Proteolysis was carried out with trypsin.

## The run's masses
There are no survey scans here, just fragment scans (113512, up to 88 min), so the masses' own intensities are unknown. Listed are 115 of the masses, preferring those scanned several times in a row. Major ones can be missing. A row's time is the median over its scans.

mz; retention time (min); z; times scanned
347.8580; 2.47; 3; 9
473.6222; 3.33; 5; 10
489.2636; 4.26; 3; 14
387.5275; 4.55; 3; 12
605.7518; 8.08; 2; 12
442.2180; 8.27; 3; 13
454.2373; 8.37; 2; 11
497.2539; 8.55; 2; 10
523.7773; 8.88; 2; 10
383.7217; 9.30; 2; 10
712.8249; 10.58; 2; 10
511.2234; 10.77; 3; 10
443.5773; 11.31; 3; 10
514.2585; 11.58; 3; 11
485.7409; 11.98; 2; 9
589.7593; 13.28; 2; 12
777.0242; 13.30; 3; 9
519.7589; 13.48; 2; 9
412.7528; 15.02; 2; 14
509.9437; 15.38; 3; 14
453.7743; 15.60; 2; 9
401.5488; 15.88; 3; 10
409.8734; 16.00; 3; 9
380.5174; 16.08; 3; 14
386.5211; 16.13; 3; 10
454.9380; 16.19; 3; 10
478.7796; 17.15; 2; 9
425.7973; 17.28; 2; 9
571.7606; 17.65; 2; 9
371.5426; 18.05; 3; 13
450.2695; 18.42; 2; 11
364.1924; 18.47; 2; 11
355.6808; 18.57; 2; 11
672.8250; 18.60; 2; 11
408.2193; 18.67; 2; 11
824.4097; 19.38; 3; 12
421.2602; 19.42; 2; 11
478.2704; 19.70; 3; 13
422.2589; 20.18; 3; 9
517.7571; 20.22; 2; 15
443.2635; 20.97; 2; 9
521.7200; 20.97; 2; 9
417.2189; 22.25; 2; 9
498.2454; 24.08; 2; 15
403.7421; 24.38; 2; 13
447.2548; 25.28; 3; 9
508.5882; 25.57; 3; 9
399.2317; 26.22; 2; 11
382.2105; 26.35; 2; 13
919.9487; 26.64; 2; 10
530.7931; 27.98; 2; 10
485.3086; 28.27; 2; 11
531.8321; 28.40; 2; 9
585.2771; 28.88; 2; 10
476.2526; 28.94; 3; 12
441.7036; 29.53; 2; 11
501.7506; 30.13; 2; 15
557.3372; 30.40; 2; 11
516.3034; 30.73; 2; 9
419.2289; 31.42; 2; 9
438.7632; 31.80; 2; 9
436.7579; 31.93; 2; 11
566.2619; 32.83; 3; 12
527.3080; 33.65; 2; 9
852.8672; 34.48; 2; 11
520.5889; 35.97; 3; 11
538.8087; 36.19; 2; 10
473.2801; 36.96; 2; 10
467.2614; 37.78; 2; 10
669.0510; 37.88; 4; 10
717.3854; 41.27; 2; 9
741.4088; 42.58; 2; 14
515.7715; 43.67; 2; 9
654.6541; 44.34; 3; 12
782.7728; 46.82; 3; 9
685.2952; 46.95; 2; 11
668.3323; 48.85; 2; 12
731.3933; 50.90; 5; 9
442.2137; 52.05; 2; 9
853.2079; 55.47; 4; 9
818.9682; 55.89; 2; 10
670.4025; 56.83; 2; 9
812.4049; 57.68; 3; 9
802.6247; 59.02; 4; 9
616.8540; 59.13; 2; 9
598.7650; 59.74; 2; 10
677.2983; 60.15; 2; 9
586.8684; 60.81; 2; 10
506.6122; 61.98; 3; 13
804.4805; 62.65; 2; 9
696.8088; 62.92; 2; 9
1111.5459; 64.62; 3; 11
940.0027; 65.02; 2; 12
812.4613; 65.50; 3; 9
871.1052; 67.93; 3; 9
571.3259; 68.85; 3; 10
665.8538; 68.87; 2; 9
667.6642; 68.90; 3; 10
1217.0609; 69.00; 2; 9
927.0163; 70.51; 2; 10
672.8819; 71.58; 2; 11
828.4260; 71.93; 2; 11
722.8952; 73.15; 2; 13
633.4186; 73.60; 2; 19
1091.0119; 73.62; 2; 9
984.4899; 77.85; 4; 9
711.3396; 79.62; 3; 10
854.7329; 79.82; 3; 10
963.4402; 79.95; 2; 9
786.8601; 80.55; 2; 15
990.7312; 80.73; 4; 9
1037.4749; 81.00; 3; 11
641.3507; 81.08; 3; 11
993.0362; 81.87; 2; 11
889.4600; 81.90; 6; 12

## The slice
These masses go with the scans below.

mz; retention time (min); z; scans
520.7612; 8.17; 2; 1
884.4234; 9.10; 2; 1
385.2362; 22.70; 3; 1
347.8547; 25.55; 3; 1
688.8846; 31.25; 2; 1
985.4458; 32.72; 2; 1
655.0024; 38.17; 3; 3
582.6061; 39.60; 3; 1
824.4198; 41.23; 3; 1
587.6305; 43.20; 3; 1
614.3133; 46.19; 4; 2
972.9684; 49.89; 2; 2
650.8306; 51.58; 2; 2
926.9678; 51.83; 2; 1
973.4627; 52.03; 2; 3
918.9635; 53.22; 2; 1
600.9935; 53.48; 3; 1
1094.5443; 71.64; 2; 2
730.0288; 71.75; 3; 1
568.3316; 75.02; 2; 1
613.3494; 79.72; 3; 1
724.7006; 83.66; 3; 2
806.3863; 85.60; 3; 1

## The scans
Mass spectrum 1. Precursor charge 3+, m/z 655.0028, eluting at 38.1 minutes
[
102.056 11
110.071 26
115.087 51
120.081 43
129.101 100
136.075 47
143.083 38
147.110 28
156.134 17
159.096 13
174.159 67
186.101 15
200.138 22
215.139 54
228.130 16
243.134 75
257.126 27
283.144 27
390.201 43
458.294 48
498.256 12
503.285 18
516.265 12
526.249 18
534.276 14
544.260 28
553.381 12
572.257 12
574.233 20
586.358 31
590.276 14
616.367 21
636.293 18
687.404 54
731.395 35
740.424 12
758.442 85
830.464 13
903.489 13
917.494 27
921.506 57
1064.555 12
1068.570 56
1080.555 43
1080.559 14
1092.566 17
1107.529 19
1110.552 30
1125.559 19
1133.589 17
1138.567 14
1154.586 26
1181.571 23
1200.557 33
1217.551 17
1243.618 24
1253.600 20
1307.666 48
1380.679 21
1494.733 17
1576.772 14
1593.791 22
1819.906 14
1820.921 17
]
Annotation:
102.056: immonium E
110.071: immonium H
115.087: a2
129.101: y1-H2O
136.075: immonium Y
143.083: b2
147.110: y1
257.126: b3
390.201: y3
503.285: y4
616.367: y5
731.395: y6
830.464: y7
917.494: y8
1080.555: y9
1243.618: y10
1380.679: y11
1494.733: y12
1576.772: y13-NH3
1593.791: y13
1820.921: y15
Assignment: AANIVNHYYSVDLLNEK, 0.99

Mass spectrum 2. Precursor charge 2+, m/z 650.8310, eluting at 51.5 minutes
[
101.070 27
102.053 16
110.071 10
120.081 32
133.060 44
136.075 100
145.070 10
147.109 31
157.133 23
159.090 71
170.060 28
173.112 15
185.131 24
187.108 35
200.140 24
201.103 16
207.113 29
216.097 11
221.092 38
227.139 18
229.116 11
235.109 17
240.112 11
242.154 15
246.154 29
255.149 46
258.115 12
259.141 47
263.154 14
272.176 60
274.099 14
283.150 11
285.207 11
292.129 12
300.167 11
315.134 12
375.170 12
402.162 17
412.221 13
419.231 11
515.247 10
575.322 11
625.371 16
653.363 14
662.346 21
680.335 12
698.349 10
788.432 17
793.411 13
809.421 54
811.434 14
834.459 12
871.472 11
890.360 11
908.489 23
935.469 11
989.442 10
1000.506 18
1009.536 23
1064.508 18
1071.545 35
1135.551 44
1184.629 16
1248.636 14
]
Annotation:
120.081: immonium F
136.075: immonium Y
159.090: immonium W
221.092: b2
292.129: b3
375.170: b4-H2O
419.231: internal ATVF
575.322: y4
662.346: y5
809.421: y6
908.489: y7
1009.536: y8
Assignment: YGATVFSWELK, 0.99
Likely interfering peptide: WLSGEQLAEM[Oxidation]YHELVK/3 at m/z 650.32, with y5 625.371, y6 788.432, y7 935.469, y8 1064.508, y9 1135.551, y10 1248.636

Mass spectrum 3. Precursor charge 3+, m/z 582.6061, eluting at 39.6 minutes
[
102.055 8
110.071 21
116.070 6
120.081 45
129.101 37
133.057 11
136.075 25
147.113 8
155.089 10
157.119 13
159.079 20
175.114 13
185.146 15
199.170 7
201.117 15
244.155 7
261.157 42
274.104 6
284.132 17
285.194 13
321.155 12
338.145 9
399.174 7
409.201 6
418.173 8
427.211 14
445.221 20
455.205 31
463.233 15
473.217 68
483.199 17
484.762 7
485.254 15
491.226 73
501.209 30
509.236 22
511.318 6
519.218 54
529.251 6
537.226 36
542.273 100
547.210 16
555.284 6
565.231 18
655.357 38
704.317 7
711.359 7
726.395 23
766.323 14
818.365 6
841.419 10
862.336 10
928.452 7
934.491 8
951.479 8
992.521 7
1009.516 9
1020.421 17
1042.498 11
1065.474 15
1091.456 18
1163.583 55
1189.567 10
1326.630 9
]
Annotation:
110.071: immonium H
120.081: immonium F
136.075: immonium Y
159.079: b2
274.104: internal SDA
321.155: y2-NH3
485.254: y3
537.226: b10-H2O++
542.273: y4
655.357: y5
704.317: b6
726.395: y6
818.365: b7
841.419: y7
928.452: y8
1020.421: b9
1042.498: y9
1091.456: b10
1189.567: y10
1326.630: y11
Assignment: SAFNHFNSDALGFYR, 0.99

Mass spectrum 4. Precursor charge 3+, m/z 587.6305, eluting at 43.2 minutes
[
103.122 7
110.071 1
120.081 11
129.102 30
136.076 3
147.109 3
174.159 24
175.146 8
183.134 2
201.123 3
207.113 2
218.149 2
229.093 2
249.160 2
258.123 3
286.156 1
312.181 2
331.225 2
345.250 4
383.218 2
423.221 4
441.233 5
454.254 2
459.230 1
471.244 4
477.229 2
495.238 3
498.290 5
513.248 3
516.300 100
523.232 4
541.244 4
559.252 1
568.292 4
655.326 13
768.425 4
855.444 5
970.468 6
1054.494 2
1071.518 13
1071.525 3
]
Annotation:
110.071: immonium H
120.081: immonium F
201.123: b2
312.181: y2
383.218: y3
454.254: y4
477.229: y9-NH3++
559.252: b5-NH3
568.292: y5
655.326: y6
768.425: y7
855.444: y8
970.468: y9
1054.494: y10-NH3
1071.518: y10
Assignment: LSFNNITDSISNAAHR isolated at M+1, 0.99

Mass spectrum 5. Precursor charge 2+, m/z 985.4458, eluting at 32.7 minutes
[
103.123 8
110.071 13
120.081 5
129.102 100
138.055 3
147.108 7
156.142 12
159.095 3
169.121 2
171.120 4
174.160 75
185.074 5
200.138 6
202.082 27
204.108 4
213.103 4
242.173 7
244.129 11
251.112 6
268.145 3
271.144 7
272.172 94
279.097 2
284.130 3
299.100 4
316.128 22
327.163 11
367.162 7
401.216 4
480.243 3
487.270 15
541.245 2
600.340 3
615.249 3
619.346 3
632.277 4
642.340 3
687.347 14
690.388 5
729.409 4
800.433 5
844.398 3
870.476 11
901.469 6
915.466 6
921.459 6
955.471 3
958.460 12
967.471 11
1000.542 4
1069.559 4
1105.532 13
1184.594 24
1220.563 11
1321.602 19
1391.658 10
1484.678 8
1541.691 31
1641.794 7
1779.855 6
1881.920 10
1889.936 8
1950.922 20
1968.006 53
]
Annotation:
120.081: immonium F
202.082: b2
272.172: y2
299.100: b3-NH3
316.128: b3
632.277: b6-NH3
958.460: y8
1105.532: y9
1220.563: y10
1321.602: y11
1484.678: y12
1541.691: y13
Assignment: SNNIGYTDFSNEQLDPR, 0.99

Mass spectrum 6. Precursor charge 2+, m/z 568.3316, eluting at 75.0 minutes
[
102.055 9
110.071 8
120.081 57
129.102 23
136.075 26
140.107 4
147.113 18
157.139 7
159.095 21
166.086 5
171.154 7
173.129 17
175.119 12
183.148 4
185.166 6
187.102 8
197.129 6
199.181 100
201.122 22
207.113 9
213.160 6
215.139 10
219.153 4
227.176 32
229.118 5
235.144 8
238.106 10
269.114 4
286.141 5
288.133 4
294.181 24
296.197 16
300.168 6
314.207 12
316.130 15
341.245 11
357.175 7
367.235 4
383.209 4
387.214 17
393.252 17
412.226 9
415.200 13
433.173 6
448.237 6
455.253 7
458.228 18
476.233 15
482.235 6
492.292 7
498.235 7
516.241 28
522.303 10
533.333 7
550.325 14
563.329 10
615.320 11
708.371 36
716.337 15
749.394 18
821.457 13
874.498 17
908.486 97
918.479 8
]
Annotation:
102.055: immonium E
120.081: immonium F
129.102: y1-H2O
147.113: y1
173.129: internal LS-CO
199.181: a2
201.122: internal LS
227.176: b2
229.118: internal EV
288.133: internal WE-CO
294.181: y2
296.197: b3-H2O
314.207: b3
316.130: internal WE
393.252: y3
415.200: internal WEV
516.241: internal SLWE
708.371: y5
821.457: y6
908.486: y7
Assignment: LLSLWEVFK isolated at M+1, 0.99

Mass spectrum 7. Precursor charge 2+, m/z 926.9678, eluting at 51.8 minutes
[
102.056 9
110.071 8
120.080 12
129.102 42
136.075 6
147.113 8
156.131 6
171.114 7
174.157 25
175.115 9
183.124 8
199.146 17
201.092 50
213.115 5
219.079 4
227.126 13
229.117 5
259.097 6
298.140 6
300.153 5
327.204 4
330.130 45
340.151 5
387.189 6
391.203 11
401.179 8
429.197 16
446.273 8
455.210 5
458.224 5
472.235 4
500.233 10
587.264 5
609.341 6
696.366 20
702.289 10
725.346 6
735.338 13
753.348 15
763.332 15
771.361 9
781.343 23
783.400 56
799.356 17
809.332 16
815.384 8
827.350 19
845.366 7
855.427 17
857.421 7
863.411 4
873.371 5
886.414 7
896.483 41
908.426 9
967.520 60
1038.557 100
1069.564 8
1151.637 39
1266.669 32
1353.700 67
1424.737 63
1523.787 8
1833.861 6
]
Annotation:
102.056: immonium E
136.075: immonium Y
171.114: internal VA
229.117: internal EV
300.153: internal EVA
330.130: b3
387.189: internal EVAS
429.197: b4
446.273: y4
500.233: b5
587.264: b6
609.341: y5
696.366: y6
702.289: b7
783.400: y7
815.384: b8
886.414: b9
896.483: y8
967.520: y9
1038.557: y10
1151.637: y11
1266.669: y12
1353.700: y13
1424.737: y14
Assignment: AEEVASDIAALSSYGTIR, 0.99

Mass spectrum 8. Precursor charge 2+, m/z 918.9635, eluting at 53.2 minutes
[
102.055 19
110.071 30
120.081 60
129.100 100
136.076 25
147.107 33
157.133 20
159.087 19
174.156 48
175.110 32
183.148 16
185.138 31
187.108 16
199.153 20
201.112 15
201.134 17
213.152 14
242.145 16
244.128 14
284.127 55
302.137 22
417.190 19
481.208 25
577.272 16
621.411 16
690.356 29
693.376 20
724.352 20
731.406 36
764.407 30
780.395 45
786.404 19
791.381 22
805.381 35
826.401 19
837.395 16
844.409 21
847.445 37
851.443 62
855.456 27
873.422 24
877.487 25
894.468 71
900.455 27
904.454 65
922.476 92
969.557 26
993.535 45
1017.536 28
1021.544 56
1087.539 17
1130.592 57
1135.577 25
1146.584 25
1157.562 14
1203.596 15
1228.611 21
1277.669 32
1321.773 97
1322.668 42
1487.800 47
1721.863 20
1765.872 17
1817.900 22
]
Annotation:
110.071: immonium H
120.081: immonium F
136.076: immonium Y
731.406: y7
826.401: b7-H2O
844.409: b7
894.468: y8
993.535: y9
1130.592: y10
1203.596: b10
1277.669: y11
1487.800: y13
Assignment: DSFPIFHVYPTSSLAR, 0.90

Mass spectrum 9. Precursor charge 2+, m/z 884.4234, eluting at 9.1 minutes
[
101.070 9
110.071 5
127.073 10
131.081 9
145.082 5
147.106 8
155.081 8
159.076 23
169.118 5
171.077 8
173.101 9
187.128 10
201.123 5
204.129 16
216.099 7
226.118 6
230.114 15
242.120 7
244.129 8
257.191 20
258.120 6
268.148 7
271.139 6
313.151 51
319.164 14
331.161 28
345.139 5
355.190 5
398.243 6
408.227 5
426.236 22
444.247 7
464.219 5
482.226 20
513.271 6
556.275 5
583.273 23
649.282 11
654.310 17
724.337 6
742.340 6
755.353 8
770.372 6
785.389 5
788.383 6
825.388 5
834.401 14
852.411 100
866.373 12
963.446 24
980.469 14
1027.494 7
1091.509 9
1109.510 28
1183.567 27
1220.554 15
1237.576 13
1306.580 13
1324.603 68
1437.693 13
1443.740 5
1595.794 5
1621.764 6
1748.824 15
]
Annotation:
101.070: immonium Q
131.081: a2
159.076: b2
201.123: internal IS
216.099: internal SQ
226.118: internal QP
230.114: b3
244.129: internal AAT
313.151: b4-H2O
319.164: y3
331.161: b4
345.139: internal SQE
426.236: b5-H2O
444.247: b5
464.219: y4-H2O
482.226: y4
513.271: b6-H2O
583.273: y5
649.282: internal PTATYD
654.310: y6
755.353: y7
770.372: b8-H2O
788.383: b8
834.401: y8-H2O
852.411: y8
963.446: y9-NH3
980.469: y9
1091.509: y10-H2O
1109.510: y10
1220.554: y11-NH3
1237.576: y11
1306.580: y12-H2O
1324.603: y12
1437.693: y13
Assignment: SAATISQEQPTATYDGK, 0.99

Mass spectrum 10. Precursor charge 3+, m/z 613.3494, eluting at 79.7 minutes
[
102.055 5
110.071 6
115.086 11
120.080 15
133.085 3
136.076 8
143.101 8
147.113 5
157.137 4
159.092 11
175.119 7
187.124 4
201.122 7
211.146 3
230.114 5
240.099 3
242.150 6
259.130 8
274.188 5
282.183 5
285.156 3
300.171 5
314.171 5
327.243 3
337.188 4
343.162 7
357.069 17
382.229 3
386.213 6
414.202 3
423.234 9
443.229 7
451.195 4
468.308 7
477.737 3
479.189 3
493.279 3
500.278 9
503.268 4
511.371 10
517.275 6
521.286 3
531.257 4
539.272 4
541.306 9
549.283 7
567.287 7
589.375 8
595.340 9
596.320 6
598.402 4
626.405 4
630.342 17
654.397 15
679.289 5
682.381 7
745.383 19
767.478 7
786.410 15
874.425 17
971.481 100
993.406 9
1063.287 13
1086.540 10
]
Annotation:
102.055: immonium E
159.092: immonium W
175.119: y1
242.150: b3
274.188: y2
343.162: internal DIN
517.275: y4
626.405: a6
654.397: b6
745.383: y6
767.478: b7
874.425: y7
971.481: y8
Assignment: LGALIWLVPEDINEVR isolated at M+1, 0.99

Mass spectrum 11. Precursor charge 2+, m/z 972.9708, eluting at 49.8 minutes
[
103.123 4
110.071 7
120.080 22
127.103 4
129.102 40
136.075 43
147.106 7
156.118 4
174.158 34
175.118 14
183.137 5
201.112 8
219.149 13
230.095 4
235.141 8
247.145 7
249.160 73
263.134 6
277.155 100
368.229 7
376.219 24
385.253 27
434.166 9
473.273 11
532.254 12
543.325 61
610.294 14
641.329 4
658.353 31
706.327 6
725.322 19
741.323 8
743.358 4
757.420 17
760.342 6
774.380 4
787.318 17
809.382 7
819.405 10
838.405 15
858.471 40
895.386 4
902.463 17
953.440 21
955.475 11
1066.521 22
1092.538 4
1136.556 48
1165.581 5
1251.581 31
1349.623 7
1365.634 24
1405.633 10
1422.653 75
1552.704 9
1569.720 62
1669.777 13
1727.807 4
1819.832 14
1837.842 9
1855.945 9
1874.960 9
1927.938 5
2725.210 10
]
Annotation:
120.080: immonium F
136.075: immonium Y
175.118: y1
219.149: internal VF-CO
247.145: internal VF
249.160: a2
277.155: b2
368.229: y3-NH3
376.219: b3
385.253: y3
434.166: internal FGND
543.325: y5
641.329: y6-NH3
658.353: y6
757.420: y7
809.382: b7
858.471: y8
955.475: y9-H2O
1136.556: y10
1251.581: y11
1365.634: y12
1405.633: y13-NH3
1422.653: y13
1552.704: y14-NH3
1569.720: y14
Assignment: LYVFGNDYDTVDGTPIR, 0.99

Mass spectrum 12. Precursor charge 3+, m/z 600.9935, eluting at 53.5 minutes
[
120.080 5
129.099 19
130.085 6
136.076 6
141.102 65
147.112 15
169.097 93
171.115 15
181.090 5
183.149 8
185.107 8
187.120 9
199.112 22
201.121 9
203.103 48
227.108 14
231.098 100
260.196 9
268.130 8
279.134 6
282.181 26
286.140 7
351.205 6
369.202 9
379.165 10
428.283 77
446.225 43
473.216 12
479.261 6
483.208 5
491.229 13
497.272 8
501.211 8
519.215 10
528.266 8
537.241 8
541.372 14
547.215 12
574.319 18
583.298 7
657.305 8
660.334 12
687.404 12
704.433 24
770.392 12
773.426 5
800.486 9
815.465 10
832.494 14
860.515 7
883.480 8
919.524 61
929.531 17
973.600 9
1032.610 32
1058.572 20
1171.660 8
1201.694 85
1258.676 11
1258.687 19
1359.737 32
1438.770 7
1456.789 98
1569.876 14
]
Annotation:
130.085: y1-NH3
147.112: y1
203.103: a2
231.098: b2
268.130: internal PTS-H2O
286.140: internal PTS
446.225: y4
528.266: internal PTSLE
574.319: y5
657.305: internal PTSLEE
687.404: y6
800.486: y7
929.531: y8
1058.572: y9
1171.660: y10
1258.687: y11
1359.737: y12
1438.770: y13-H2O
1456.789: y13
1569.876: y14
Assignment: TEIPTSLEELLKPSDK isolated at M+1, 0.99

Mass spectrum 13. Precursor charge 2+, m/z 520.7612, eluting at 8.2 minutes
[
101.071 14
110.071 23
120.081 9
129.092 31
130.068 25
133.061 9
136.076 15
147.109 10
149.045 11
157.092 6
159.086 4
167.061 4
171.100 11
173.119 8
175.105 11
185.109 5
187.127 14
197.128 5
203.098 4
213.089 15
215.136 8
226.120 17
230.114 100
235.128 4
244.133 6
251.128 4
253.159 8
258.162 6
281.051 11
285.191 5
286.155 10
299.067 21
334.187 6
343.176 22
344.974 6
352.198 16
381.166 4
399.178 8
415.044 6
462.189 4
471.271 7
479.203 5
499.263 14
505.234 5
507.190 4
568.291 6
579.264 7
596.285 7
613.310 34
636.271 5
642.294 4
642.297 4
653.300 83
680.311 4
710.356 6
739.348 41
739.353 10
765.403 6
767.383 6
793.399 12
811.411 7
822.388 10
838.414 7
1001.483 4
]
Annotation:
110.071: immonium H
120.081: immonium F
133.061: y1
197.128: b2-H2O
213.089: y2-NH3
215.136: b2
230.114: y2
334.187: b3-H2O
352.198: b3
399.178: internal HFN
471.271: a4
499.263: b4
596.285: b5-NH3
613.310: b5
710.356: b6
793.399: b7-H2O
811.411: b7
Assignment: ITHFNPTPN, 0.99

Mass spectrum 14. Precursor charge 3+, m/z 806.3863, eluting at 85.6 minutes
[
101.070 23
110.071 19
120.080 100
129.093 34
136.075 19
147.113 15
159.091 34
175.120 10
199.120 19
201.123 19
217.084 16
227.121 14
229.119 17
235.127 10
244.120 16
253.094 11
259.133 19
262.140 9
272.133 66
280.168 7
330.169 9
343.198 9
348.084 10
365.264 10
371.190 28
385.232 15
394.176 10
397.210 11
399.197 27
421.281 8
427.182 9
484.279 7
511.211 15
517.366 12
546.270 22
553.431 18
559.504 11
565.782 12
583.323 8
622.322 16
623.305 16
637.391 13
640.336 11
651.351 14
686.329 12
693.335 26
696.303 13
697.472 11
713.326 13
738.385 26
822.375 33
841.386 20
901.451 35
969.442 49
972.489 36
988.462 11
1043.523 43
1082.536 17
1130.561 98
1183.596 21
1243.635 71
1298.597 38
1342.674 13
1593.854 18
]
Annotation:
101.070: a1
110.071: immonium H
120.080: immonium F
147.113: y1
159.091: immonium W
262.140: y2
399.197: y3
427.182: b4-NH3
546.270: y4
693.335: y5
713.326: b6-H2O
822.375: y6
841.386: b7-H2O
969.442: y7
988.462: b8-H2O
1082.536: y8
1183.596: y9
1298.597: y10
Assignment: QSLDTWQFLDTLFEFFHDK, 0.99

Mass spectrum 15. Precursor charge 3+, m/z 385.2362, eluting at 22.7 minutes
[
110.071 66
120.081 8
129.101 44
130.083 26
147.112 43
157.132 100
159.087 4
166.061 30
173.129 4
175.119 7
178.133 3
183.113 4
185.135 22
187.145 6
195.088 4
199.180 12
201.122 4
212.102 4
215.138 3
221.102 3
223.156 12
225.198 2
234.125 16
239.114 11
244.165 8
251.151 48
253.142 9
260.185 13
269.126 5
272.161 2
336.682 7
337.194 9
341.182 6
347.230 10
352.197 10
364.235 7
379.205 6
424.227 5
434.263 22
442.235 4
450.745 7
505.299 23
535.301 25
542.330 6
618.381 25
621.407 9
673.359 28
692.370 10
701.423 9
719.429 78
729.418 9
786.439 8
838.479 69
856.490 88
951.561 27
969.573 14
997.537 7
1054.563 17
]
Annotation:
110.071: immonium H
129.101: y1-H2O
147.112: y1
157.132: a2
173.129: internal SL-CO
183.113: internal SL-H2O
187.145: internal TL-CO
201.122: internal SL
215.138: internal TL
221.102: internal HT-H2O
223.156: internal IH-CO
239.114: internal HT
251.151: internal IH
272.161: internal LAS
347.230: y3
352.197: internal IHT
364.235: internal LIH
434.263: y4
505.299: y5
618.381: y6
701.423: y7-H2O
719.429: y7
838.479: y8-H2O
856.490: y8
951.561: y9-H2O
969.573: y9
Assignment: ALIHTLASSLK, 0.98

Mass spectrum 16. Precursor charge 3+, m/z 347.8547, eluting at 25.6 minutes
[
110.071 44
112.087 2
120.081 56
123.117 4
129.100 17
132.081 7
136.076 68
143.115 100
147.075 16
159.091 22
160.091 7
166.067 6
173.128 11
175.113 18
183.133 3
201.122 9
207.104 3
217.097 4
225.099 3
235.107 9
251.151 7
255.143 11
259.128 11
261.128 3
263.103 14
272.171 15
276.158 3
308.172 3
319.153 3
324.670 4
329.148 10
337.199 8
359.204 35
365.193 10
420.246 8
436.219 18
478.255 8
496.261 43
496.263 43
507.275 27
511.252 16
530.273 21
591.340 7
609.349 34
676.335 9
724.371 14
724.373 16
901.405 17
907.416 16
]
Annotation:
110.071: immonium H
112.087: immonium R-NH3
120.081: immonium F
255.143: y2-NH3
272.171: y2
359.204: y3
436.219: y7++
478.255: y4-H2O
496.263: y4
591.340: y5-H2O
609.349: y5
724.373: y6
Assignment: GLFDIHSPR, 0.99

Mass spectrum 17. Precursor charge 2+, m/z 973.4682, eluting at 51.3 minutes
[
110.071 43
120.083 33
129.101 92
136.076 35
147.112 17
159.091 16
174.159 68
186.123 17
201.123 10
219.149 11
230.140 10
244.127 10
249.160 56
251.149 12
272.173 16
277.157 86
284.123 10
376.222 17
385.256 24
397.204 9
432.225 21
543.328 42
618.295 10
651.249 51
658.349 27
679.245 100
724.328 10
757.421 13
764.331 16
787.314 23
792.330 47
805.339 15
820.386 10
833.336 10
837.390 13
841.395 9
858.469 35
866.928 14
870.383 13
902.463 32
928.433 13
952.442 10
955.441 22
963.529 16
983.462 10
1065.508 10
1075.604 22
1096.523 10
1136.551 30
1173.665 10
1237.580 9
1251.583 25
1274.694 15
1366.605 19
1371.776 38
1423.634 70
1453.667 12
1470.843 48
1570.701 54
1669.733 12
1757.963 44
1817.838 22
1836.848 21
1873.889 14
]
Against scan 11, this peptide measures about 0.99 Da heavier. Shared peaks include that scan's b3, y3, y5, y6, y7, y8, y10 and y11. Shifted by that mass: scan 11's y12 to 1366.605, y13 to 1423.634, y14 to 1570.701.
Annotation:
120.083: immonium F
136.076: immonium Y
249.160: a2
277.157: b2
376.222: b3
385.256: y3
543.328: y5
658.349: y6
757.421: y7
858.469: y8
1136.551: y10
1251.583: y11
1366.605: y12
1423.634: y13
1570.701: y14
Assignment: LYVFGN[Deamidated]DYDTVDGTPIR, 0.98

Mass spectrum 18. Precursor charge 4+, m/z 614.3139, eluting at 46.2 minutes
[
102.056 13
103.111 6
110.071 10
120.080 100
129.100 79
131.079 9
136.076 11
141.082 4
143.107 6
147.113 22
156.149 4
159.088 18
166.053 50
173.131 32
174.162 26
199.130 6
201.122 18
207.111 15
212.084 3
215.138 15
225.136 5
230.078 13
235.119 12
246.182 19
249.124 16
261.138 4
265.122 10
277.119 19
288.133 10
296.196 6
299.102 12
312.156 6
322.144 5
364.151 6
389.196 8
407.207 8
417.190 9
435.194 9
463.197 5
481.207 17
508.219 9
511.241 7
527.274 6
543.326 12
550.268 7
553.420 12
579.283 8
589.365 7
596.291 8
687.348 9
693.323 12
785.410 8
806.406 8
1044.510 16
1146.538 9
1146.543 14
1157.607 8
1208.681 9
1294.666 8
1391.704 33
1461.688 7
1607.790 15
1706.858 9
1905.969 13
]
Annotation:
102.056: immonium E
110.071: immonium H
120.080: immonium F
131.079: a2
147.113: y1
246.182: y2
288.133: b3-H2O
364.151: internal SFE
435.194: b4
687.348: y12-H2O++
693.323: y6
806.406: y7
1044.510: y9
1157.607: y10
1294.666: y11
1391.704: y12
1607.790: y14
1706.858: y15
Assignment: ASFEISLVSEPHLTHLSNMDVK, 0.99

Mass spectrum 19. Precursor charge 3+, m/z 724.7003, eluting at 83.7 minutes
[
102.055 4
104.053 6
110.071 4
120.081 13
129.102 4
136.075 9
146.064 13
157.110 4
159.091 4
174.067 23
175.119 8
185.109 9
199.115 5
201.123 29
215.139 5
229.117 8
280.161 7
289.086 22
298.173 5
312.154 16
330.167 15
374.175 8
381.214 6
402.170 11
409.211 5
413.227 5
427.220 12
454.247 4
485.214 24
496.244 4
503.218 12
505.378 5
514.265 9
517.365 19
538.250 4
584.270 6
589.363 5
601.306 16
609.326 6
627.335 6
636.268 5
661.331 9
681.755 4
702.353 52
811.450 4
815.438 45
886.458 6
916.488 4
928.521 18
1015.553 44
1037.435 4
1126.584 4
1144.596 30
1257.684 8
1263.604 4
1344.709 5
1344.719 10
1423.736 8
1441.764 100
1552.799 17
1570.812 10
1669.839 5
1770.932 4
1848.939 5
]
Annotation:
102.055: immonium E
104.053: immonium M
110.071: immonium H
146.064: a1
157.110: y1-H2O
175.119: y1
201.123: internal TV
215.139: internal LT
229.117: internal DL
289.086: b2
312.154: internal DLT-H2O
330.167: internal DLT
374.175: a3
402.170: b3
413.227: y3
427.220: internal TVEP
503.218: b4
584.270: b5-H2O
601.306: y5
627.335: internal PSLESL
702.353: y6
815.438: y7
928.521: y8
1015.553: y9
1126.584: y10-H2O
1144.596: y10
1257.684: y11
1344.709: y12
1441.764: y13
1552.799: y14-H2O
1570.812: y14
1770.932: y16
Assignment: [Acetyl]-MDLTVEPSLESLITSTTHR, 0.99

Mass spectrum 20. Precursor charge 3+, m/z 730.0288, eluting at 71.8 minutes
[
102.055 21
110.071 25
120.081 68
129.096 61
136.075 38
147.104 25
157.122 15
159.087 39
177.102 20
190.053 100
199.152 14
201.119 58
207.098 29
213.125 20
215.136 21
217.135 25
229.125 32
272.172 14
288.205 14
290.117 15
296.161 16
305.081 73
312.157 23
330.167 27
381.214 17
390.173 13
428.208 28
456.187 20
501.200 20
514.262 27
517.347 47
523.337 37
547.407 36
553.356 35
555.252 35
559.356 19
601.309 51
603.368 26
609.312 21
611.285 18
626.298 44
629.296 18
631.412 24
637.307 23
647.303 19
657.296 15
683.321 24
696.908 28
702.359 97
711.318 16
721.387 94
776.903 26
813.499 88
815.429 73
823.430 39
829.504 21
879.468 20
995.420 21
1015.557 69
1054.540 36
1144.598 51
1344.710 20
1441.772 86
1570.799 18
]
Compared with scan 19, the neutral mass is about 15.99 Da heavier. Shared peaks include that scan's y5, y6, y7, y9, y10, y12, y13 and y14.
Annotation:
102.055: immonium E
110.071: immonium H
190.053: b1
305.081: b2
312.157: internal DLT-H2O
330.167: internal DLT
390.173: a3
501.200: b4-H2O
601.309: y5
683.321: b6-CH4SO
702.359: y6
721.387: y13++
776.903: y14-H2O++
815.429: y7
1015.557: y9
1144.598: y10
1344.710: y12
1441.772: y13
1570.799: y14
Assignment: [Acetyl]-M[Oxidation]DLTVEPSLESLITSTTHR, 0.99

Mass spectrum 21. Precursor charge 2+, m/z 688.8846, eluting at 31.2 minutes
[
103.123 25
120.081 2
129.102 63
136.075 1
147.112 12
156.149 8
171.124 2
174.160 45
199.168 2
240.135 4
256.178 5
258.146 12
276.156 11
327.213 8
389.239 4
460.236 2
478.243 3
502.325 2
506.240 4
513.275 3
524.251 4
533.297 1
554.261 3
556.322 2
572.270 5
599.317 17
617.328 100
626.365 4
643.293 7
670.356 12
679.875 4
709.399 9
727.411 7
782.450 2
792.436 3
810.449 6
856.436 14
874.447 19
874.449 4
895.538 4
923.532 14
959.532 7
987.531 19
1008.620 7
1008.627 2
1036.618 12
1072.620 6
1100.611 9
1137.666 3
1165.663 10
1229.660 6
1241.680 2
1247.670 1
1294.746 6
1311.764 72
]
Annotation:
129.102: y1-H2O
147.112: y1
258.146: y2-H2O
276.156: y2
389.239: y3
502.325: y4
513.275: b4
626.365: b5
679.875: precursor-NH3++
709.399: b6-H2O
727.411: b6
810.449: b7-CH4SO
856.436: b7-H2O
874.447: b7
923.532: b8-CH4SO
959.532: a8
987.531: b8
1036.618: b9-CH4SO
1072.620: a9
1100.611: b9
1165.663: b10-CH4SO
1229.660: b10
Assignment: RINELTM[Oxidation]LIEK isolated at M+1, 0.99

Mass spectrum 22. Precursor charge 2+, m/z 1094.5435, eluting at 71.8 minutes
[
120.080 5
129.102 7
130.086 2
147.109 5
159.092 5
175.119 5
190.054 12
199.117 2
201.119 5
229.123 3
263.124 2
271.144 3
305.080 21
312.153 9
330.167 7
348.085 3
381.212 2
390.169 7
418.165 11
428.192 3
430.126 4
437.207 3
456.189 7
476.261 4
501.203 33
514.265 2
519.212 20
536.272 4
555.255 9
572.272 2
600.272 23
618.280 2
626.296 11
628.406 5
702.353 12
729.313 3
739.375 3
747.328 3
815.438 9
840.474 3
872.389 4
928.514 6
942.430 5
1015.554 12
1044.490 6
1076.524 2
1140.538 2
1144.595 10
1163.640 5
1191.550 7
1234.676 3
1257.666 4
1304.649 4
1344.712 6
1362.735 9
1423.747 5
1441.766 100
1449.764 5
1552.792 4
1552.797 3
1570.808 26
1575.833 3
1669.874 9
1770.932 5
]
The same neutral mass as scan 20, in a different charge state and at about the same time. The peaks in common include scan 20's b2, y6, y7, y9, y10, y12, y13 and y14.
Annotation:
175.119: y1
190.054: b1
305.080: b2
312.153: internal DLT-H2O
330.167: internal DLT
390.169: a3
418.165: b3
501.203: b4-H2O
519.212: b4
600.272: b5-H2O
618.280: b5
702.353: y6
729.313: b6-H2O
747.328: b6
815.438: y7
928.514: y8
1015.554: y9
1044.490: b9
1144.595: y10
1344.712: y12
1423.747: y13-H2O
1441.766: y13
1552.797: y14-H2O
1570.808: y14
1669.874: y15
1770.932: y16
Assignment: [Acetyl]-M[Oxidation]DLTVEPSLESLITSTTHR, 0.99

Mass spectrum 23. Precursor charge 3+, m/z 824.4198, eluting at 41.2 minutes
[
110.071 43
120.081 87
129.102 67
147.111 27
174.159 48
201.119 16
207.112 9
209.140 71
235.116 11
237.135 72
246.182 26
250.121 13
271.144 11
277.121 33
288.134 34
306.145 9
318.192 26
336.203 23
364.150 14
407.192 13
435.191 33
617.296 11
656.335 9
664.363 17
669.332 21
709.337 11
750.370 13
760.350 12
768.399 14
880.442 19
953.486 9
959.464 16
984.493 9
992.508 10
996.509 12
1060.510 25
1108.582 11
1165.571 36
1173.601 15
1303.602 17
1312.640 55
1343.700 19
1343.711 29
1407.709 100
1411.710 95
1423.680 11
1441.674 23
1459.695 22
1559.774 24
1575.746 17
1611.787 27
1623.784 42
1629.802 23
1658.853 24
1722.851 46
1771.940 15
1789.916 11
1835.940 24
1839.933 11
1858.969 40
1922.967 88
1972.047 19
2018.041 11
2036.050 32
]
Annotation:
110.071: immonium H
120.081: immonium F
129.102: y1-H2O
147.111: y1
246.182: y2
288.134: b3-H2O
306.145: b3
364.150: internal SFE
407.192: a4
435.191: b4
617.296: b6-H2O
959.464: y8
996.509: y9-CH4SO
1060.510: y9
1173.601: y10
1343.711: y12-CH4SO
1407.709: y12
1623.784: y14
1658.853: y15-CH4SO
1722.851: y15
1771.940: y16-CH4SO
1835.940: y16
1858.969: y17-CH4SO
1922.967: y17
1972.047: y18-CH4SO
2018.041: y18-H2O
2036.050: y18
Assignment: ASFEISLVSEPHLTHLSNM[Oxidation]DVK isolated at M+1, 0.99

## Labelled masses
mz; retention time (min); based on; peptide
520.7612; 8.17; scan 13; ITHFNPTPN
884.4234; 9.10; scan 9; SAATISQEQPTATYDGK
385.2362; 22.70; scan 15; ALIHTLASSLK
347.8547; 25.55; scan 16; GLFDIHSPR
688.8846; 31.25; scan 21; RINELTM[Oxidation]LIEK isolated at M+1
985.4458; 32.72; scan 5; SNNIGYTDFSNEQLDPR
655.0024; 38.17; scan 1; AANIVNHYYSVDLLNEK
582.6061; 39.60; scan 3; SAFNHFNSDALGFYR
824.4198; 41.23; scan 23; ASFEISLVSEPHLTHLSNM[Oxidation]DVK isolated at M+1
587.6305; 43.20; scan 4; LSFNNITDSISNAAHR isolated at M+1
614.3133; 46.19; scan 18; ASFEISLVSEPHLTHLSNMDVK
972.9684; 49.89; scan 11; LYVFGNDYDTVDGTPIR
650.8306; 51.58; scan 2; YGATVFSWELK
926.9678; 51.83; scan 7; AEEVASDIAALSSYGTIR
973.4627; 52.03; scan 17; LYVFGN[Deamidated]DYDTVDGTPIR
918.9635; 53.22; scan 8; DSFPIFHVYPTSSLAR
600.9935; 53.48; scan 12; TEIPTSLEELLKPSDK isolated at M+1
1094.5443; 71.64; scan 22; [Acetyl]-M[Oxidation]DLTVEPSLESLITSTTHR
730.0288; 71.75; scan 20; [Acetyl]-M[Oxidation]DLTVEPSLESLITSTTHR
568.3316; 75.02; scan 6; LLSLWEVFK isolated at M+1
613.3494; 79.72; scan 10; LGALIWLVPEDINEVR isolated at M+1
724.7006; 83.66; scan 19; [Acetyl]-MDLTVEPSLESLITSTTHR
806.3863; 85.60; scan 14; QSLDTWQFLDTLFEFFHDK